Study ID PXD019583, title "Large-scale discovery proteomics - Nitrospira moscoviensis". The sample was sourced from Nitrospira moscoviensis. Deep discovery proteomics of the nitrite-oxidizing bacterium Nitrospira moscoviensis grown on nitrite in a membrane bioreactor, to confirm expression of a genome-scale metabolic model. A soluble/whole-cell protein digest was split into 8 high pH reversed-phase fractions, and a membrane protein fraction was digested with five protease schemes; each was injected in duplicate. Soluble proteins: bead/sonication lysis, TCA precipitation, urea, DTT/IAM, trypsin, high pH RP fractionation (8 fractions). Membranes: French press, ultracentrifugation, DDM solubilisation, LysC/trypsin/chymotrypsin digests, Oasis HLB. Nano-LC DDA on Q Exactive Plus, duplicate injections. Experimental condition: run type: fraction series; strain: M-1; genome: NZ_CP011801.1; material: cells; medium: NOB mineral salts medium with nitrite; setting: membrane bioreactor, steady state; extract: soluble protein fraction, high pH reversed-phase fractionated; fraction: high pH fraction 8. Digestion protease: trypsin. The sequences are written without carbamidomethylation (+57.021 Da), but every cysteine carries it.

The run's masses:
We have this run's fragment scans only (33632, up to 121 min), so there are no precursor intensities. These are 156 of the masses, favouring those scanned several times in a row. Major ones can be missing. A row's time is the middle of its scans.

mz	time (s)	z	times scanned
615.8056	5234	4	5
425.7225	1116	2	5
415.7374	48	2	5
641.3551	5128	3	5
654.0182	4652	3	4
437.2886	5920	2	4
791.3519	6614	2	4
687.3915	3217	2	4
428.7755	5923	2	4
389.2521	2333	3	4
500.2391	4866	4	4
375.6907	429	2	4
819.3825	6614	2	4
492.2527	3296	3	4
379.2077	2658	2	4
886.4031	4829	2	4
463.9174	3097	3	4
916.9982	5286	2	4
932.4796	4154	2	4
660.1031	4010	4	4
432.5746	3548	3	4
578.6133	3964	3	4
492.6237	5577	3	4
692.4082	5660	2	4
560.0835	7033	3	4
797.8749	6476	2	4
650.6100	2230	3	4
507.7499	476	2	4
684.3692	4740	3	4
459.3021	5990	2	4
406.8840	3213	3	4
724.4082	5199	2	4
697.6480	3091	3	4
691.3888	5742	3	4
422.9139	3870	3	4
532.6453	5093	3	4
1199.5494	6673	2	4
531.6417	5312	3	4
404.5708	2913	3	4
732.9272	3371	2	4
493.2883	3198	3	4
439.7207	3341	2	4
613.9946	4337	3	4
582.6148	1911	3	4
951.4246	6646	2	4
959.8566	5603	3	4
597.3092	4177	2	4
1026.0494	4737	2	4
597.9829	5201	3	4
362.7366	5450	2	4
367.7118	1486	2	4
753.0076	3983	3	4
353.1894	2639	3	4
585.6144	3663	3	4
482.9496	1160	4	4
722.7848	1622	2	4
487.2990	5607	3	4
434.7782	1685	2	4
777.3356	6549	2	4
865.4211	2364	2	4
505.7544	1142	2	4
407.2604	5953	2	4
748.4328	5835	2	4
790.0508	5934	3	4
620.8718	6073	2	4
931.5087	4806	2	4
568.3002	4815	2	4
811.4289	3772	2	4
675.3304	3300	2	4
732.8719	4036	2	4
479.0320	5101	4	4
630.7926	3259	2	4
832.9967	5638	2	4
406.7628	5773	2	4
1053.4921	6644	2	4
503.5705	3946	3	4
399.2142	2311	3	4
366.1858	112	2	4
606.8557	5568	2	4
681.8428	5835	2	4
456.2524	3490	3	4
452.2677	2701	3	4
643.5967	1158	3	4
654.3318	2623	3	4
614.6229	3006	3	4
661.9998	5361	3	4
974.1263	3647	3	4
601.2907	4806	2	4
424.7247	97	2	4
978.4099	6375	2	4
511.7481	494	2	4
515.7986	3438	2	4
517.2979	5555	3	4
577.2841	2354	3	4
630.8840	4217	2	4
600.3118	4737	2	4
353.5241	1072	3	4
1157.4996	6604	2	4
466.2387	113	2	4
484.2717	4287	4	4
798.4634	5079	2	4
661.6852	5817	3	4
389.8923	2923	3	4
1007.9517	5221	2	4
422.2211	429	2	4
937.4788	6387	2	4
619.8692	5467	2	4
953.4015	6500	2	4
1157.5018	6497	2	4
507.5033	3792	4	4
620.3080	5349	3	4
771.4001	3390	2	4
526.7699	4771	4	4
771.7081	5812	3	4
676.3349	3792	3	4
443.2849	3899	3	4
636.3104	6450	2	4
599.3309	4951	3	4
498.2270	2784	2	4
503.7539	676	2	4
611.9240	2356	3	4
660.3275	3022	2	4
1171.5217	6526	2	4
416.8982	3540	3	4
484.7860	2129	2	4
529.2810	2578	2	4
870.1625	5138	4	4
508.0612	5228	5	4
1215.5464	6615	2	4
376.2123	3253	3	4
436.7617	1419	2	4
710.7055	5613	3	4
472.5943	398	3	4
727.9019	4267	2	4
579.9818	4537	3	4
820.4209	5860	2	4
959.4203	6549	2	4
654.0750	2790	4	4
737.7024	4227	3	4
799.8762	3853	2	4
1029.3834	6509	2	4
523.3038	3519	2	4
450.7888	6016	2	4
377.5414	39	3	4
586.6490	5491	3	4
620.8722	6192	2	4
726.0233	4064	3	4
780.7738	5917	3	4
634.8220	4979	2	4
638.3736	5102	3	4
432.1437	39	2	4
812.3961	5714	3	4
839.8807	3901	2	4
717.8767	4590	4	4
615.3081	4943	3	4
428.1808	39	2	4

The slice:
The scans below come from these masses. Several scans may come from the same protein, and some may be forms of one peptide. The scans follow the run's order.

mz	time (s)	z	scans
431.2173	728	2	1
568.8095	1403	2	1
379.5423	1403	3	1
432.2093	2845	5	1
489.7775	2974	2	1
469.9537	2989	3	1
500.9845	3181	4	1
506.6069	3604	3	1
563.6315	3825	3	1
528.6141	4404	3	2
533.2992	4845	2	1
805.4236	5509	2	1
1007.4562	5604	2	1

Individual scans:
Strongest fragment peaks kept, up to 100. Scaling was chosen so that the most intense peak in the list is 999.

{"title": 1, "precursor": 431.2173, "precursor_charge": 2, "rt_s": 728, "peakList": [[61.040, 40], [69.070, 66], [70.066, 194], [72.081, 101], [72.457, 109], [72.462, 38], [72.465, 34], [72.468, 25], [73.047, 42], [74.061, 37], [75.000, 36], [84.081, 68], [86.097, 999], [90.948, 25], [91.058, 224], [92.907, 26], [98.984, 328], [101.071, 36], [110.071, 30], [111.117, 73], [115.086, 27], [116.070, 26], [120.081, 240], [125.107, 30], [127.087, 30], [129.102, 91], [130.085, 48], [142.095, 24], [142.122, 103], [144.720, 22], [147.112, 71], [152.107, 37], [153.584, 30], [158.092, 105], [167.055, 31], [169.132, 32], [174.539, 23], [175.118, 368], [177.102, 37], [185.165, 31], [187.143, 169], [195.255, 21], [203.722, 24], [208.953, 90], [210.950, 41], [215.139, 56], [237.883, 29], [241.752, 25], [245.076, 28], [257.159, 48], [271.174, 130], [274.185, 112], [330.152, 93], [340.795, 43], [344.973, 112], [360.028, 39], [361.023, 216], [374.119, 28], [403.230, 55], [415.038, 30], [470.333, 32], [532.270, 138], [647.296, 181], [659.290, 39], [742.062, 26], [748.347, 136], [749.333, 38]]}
Shortlist:
1. LTDEEVR 99%
Assignments: 175.118 [y1 +R], 274.185 [y2 +V], 403.230 [y3 +E], 532.270 [y4 +E], 647.296 [y5 +D], 748.347 [y6 +T], 215.139 [b2 +LT], 158.092 [y1-NH3], 257.159 [y2-NH3], 187.143 [a2], 245.076 [DE internal], 374.119 [DEE internal], 72.081 [V immonium], 74.061 [T immonium], 86.097 [L/I immonium]

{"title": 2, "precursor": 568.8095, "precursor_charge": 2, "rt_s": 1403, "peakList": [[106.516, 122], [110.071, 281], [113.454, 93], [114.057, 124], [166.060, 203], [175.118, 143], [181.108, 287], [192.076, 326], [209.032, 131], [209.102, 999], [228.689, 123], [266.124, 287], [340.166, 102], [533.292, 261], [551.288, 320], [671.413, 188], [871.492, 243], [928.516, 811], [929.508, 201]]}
Shortlist:
1. AHGAEAGLLAAR 90%
Assignments: 175.118 [y1 +R], 671.413 [y7], 871.492 [y9 +AE], 928.516 [y10 +G], 533.292 [y11^2 +H], 209.102 [b2 +AH], 266.124 [b3 +G], 181.108 [a2], 110.071 [H immonium]

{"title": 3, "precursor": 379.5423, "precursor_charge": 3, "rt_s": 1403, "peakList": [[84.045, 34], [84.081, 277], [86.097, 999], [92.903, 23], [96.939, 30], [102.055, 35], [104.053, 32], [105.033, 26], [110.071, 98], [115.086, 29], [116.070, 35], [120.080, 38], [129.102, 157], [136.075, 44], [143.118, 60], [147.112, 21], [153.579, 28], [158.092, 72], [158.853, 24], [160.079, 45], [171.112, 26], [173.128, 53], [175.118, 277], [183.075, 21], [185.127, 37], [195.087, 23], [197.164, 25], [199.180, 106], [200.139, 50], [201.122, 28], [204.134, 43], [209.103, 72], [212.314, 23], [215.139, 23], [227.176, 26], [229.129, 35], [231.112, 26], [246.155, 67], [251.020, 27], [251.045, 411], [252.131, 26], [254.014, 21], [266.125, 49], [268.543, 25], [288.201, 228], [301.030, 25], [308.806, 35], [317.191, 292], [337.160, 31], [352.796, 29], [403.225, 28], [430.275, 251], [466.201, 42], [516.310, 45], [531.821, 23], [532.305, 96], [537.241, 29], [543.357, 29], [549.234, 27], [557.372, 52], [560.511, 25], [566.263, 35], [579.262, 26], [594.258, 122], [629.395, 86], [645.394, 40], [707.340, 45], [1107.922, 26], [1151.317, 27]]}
Same neutral mass as scan 2, at another charge and at about the same time. Shared peaks include that scan's b2, b3 and y1.
Shortlist:
1. AHGAEAGLLAAR 99%
Assignments: 175.118 [y1 +R], 246.155 [y2 +A], 317.191 [y3 +A], 430.275 [y4 +L], 543.357 [y5 +L], 209.103 [b2 +AH], 266.125 [b3 +G], 337.160 [b4 +A], 466.201 [b5 +E], 537.241 [b6 +A], 594.258 [b7 +G], 707.340 [b8 +L], 158.092 [y1-NH3], 229.129 [y2-NH3], 160.079 [b4-H2O^2], 566.263 [a7], 143.118 [GL-CO internal], 171.112 [GL internal], 185.127 [LA internal], 195.087 [HG internal], 199.180 [LL-CO internal], 227.176 [LL internal], 84.045 [E-H2O immonium], 86.097 [L/I immonium], 102.055 [E immonium], 110.071 [H immonium]

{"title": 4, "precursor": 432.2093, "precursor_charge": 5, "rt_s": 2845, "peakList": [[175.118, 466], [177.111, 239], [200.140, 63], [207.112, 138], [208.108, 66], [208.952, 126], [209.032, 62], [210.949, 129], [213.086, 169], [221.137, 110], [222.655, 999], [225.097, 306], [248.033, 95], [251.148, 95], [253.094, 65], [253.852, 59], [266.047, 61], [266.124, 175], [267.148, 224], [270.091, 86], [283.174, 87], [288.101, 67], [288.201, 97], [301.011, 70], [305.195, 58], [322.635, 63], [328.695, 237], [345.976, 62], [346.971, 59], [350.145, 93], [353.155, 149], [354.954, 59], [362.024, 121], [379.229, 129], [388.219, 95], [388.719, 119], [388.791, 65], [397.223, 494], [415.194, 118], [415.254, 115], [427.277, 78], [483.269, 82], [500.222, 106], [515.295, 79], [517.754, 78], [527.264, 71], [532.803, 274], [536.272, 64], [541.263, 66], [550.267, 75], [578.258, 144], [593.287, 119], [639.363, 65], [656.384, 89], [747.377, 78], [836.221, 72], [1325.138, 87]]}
Shortlist:
1. FFSHQPDLNYDHPDLRR 90%
Assignments: 175.118 [y1 +R], 222.655 [y3^2 +LR], 656.384 [y5 +PD], 328.695 [y5^2], 397.223 [y6^2 +H], 536.272 [y8^2 +YD], 593.287 [y9^2 +N], 427.277 [y3-NH3], 639.363 [y5-NH3], 388.219 [y6-H2O^2], 527.264 [y8-H2O^2], 267.148 [a2], 213.086 [PD internal], 225.097 [SH internal], 253.094 [DH internal], 266.124 [HQ internal], 350.145 [DHP internal], 353.155 [SHQ internal], 500.222 [FSHQ internal]

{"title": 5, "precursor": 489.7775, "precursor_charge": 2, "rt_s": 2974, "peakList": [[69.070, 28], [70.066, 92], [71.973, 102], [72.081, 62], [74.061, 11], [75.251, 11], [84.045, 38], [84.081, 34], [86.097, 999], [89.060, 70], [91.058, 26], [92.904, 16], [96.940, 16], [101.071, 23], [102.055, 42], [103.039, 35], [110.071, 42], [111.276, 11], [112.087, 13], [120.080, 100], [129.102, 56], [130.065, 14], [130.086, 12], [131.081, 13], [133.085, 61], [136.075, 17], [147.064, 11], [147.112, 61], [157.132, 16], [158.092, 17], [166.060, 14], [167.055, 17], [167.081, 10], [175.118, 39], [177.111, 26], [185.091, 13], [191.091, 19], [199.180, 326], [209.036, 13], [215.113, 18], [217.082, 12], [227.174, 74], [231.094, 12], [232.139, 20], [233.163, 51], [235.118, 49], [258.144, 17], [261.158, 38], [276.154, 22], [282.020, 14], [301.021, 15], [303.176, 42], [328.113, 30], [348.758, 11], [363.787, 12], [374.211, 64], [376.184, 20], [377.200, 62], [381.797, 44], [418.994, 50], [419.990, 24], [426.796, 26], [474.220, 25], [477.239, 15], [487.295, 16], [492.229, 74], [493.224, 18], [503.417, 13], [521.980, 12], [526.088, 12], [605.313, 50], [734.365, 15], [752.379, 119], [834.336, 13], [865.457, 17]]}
Shortlist:
1. IIFIDTEK 99%
Assignments: 147.112 [y1 +K], 276.154 [y2 +E], 377.200 [y3 +T], 492.229 [y4 +D], 605.313 [y5 +I], 752.379 [y6 +F], 865.457 [y7 +I], 227.174 [b2 +II], 129.102 [y1-H2O], 130.086 [y1-NH3], 258.144 [y2-H2O], 474.220 [y4-H2O], 734.365 [y6-H2O], 199.180 [a2], 217.082 [DT internal], 231.094 [TE internal], 233.163 [IF-CO internal], 261.158 [IF internal], 376.184 [FID internal], 74.061 [T immonium], 84.045 [E-H2O immonium], 84.081 [K-NH3 immonium], 86.097 [L/I immonium], 102.055 [E immonium], 120.080 [F immonium]

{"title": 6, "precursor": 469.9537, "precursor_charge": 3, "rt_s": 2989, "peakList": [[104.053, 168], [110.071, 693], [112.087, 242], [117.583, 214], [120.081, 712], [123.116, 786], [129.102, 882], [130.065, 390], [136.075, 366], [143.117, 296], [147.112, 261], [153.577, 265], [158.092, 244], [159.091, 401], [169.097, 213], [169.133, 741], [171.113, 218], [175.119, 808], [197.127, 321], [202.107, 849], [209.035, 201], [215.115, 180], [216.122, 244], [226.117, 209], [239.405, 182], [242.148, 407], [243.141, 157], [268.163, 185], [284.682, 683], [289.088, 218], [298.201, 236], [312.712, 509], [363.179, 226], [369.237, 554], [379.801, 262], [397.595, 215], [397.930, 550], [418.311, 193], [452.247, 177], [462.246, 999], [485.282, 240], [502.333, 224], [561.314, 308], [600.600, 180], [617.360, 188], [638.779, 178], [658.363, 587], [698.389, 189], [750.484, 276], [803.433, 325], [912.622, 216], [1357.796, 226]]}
Shortlist:
1. AGIIKPAVPVVMGR 90%
Assignments: 175.119 [y1 +R], 363.179 [y3 +MG], 462.246 [y4 +V], 561.314 [y5 +V], 658.363 [y6 +P], 242.148 [b3 +AGI], 750.484 [b8], 158.092 [y1-NH3], 215.115 [y2-NH3], 268.163 [PAV internal], 104.053 [M immonium], 112.087 [R-NH3 immonium]

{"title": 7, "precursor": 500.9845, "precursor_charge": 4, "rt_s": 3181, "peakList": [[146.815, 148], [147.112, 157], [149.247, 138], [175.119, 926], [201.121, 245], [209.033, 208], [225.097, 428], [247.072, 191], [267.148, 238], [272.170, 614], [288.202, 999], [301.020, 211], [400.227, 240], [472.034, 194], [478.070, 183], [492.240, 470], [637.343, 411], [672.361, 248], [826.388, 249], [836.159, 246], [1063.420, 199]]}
Shortlist:
1. FFSHQPDLNYDHPDLR 60%
Assignments: 175.119 [y1 +R], 288.202 [y2 +L], 637.343 [y5 +HPD], 267.148 [a2]

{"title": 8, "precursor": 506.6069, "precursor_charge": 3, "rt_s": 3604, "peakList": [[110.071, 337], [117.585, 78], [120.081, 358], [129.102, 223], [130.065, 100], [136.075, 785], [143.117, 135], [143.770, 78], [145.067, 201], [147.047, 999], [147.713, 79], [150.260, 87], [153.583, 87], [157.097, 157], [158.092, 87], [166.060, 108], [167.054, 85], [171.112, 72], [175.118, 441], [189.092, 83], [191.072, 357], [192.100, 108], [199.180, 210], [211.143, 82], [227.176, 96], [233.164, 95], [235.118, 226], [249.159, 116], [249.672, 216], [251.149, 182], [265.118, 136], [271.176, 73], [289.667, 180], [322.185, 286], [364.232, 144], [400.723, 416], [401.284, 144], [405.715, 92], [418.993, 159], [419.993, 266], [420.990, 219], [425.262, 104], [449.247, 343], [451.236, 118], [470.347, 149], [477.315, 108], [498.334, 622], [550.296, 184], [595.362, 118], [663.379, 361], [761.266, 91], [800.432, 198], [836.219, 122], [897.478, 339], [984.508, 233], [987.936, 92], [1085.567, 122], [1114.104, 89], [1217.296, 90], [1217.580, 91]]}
Shortlist:
1. VGLYTSPHLVEFR 99%
Assignments: 175.118 [y1 +R], 322.185 [y2 +F], 550.296 [y4 +VE], 663.379 [y5 +L], 800.432 [y6 +H], 400.723 [y6^2], 897.478 [y7 +P], 449.247 [y7^2], 1085.567 [y9 +TS], 157.097 [b2 +VG], 158.092 [y1-NH3], 129.102 [a2], 143.117 [GL-CO internal], 171.112 [GL internal], 235.118 [PH internal], 251.149 [HL internal], 265.118 [YT internal], 110.071 [H immonium], 120.081 [F immonium], 136.075 [Y immonium]

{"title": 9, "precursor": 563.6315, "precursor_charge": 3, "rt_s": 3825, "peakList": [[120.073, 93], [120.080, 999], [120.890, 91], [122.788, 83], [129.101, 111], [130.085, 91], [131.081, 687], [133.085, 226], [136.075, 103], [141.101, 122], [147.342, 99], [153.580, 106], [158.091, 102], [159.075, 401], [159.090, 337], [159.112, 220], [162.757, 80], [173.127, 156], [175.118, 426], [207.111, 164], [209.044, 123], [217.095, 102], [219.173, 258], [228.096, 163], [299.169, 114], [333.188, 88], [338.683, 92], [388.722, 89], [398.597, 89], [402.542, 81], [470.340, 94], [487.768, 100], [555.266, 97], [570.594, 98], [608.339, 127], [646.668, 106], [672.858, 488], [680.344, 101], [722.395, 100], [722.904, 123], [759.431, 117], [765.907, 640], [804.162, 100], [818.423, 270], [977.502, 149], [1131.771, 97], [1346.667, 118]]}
Shortlist:
1. SASVEQLRPAFAAWR 99%
Assignments: 175.118 [y1 +R], 818.423 [y7], 487.768 [y8^2 +R], 608.339 [y10^2 +QL], 672.858 [y11^2 +E], 722.395 [y12^2 +V], 765.907 [y13^2 +S], 159.075 [b2 +SA], 158.091 [y1-NH3], 228.096 [b3-H2O], 131.081 [a2], 120.080 [F immonium], 159.090 [W immonium]

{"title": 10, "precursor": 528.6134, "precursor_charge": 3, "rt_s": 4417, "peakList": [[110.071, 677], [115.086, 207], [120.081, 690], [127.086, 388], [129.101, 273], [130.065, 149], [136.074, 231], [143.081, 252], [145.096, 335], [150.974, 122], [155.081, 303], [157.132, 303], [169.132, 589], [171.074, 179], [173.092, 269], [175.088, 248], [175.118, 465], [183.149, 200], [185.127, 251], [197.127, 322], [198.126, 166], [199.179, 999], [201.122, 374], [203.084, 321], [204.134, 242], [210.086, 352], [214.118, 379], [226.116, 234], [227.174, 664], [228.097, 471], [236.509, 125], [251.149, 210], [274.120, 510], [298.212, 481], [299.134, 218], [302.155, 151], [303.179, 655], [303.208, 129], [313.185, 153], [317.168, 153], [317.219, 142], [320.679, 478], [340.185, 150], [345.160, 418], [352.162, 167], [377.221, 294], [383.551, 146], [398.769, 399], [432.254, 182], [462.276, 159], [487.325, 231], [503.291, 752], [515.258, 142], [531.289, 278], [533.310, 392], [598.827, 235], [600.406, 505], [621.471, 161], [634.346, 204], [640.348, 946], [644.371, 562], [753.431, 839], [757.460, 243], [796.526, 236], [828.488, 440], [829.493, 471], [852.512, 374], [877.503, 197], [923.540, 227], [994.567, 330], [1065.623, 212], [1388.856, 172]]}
Shortlist:
1. GSTAAMAAAVLHASGLR 99%
Assignments: 175.118 [y1 +R], 432.254 [y4 +SGL], 503.291 [y5 +A], 640.348 [y6 +H], 320.679 [y6^2], 753.431 [y7 +L], 377.221 [y7^2], 852.512 [y8 +V], 923.540 [y9 +A], 462.276 [y9^2], 994.567 [y10 +A], 1065.623 [y11 +A], 533.310 [y11^2], 598.827 [y12^2 +M], 634.346 [y13^2 +A], 228.097 [b3-H2O], 299.134 [b4-H2O], 214.118 [AAA internal], 274.120 [AAM internal], 313.185 [AAAV internal], 345.160 [AAMA internal], 110.071 [H immonium]
Looks chimeric with: LLAILLDAGR, 2+, precursor 527.83. Ions: 227.174 [b2], 298.212 [b3], 303.179 [y3], 531.289 [y5], 644.371 [y6], 828.488 [y8]

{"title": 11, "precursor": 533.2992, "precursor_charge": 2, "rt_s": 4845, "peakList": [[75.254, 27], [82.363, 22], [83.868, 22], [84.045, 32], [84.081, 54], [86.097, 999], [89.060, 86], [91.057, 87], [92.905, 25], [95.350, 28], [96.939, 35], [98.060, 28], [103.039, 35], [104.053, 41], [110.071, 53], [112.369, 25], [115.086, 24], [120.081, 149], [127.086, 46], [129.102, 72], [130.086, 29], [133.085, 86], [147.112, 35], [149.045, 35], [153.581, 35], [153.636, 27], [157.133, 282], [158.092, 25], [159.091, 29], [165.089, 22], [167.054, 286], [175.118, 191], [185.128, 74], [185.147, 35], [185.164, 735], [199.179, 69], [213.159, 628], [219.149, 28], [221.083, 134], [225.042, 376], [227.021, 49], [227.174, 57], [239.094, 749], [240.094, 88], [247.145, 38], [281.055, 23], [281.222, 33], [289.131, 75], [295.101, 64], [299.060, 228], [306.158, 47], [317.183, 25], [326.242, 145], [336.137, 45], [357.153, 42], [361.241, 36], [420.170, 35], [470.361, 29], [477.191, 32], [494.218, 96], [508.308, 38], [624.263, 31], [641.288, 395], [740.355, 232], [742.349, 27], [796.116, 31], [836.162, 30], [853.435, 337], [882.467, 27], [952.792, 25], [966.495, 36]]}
Shortlist:
1. VLLVFGMMR 99%
Assignments: 175.118 [y1 +R], 306.158 [y2 +M], 494.218 [y4 +GM], 641.288 [y5 +F], 740.355 [y6 +V], 853.435 [y7 +L], 213.159 [b2 +VL], 326.242 [b3 +L], 158.092 [y1-NH3], 289.131 [y2-NH3], 420.170 [y3-NH3], 477.191 [y4-NH3], 624.263 [y5-NH3], 185.164 [a2], 199.179 [LL-CO internal], 219.149 [VF-CO internal], 227.174 [LL internal], 247.145 [VF internal], 336.137 [FGM internal], 86.097 [L/I immonium], 104.053 [M immonium], 120.081 [F immonium]

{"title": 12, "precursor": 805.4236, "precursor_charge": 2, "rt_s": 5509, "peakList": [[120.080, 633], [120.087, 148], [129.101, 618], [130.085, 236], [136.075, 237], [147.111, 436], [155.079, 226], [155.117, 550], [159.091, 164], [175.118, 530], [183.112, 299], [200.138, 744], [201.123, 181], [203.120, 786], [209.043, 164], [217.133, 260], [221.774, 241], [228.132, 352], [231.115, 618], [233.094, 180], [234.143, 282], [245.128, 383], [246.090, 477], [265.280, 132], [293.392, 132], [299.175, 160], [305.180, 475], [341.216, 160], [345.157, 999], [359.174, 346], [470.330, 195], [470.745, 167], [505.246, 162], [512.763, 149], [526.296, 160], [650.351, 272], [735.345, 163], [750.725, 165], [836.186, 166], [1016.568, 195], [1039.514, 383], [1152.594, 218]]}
Shortlist:
1. VMNLLNFQTMIASK 99%
Assignments: 147.111 [y1 +K], 234.143 [y2 +S], 305.180 [y3 +A], 650.351 [y6 +TMI], 1039.514 [y9 +NFQ], 1152.594 [y10 +L], 231.115 [b2 +VM], 345.157 [b3 +N], 129.101 [y1-H2O], 130.085 [y1-NH3], 203.120 [a2], 341.216 [NLL internal], 359.174 [MNL internal], 120.080 [F immonium]

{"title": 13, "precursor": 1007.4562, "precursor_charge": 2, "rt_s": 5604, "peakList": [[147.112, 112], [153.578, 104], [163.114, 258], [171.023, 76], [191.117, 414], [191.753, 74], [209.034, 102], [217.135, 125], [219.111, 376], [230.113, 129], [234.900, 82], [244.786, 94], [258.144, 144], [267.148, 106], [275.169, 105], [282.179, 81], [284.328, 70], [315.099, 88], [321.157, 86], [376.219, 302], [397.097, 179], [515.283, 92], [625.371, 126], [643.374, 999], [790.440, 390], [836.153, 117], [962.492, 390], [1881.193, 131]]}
Shortlist:
1. AFFDGNDDGIGDFPGLTQK 90%
Assignments: 147.112 [y1 +K], 275.169 [y2 +Q], 376.219 [y3 +T], 643.374 [y6 +PGL], 790.440 [y7 +F], 962.492 [y9 +GD], 219.111 [b2 +AF], 258.144 [y2-NH3], 625.371 [y6-H2O], 191.117 [a2], 230.113 [TQ internal]

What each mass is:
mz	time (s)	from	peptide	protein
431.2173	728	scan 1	LTDEEVR	pncB
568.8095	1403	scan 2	AHGAEAGLLAAR	pncB
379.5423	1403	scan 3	AHGAEAGLLAAR	pncB
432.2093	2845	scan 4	FFSHQPDLNYDHPDLRR	treS
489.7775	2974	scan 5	IIFIDTEK	treS
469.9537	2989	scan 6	AGIIKPAVPVVMGR	folC
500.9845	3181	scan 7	FFSHQPDLNYDHPDLR (uncertain)	treS, if the peptide is right
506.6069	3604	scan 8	VGLYTSPHLVEFR	folC
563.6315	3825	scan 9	SASVEQLRPAFAAWR	folC
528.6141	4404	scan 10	GSTAAMAAAVLHASGLR	folC
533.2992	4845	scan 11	VLLVFGMMR	folC
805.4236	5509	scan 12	VMNLLNFQTMIASK	pncB
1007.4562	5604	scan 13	AFFDGNDDGIGDFPGLTQK	treS

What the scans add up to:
- Scans 1, 2, 3 and 12: 3 peptides of Nicotinate phosphoribosyltransferase (pncB, A0A0K2GH92). These scans cover residues 63-69, 126-139 and 160-171 of its 457 residues.
- Scans 4, 5 and 13: 3 peptides of maltose alpha-D-glucosyltransferase (treS, A0A0K2GH45). These scans cover residues 21-39, 143-150 and 167-183 of its 559 residues. Scan 7 may belong here too.
- Scans 6, 8, 9, 10 and 11: 5 peptides of Dihydrofolate synthase/folylpolyglutamate synthase (folC, A0A0K2GAG2). These scans cover residues 53-82, 182-195, 331-339 and 367-381 of its 433 residues.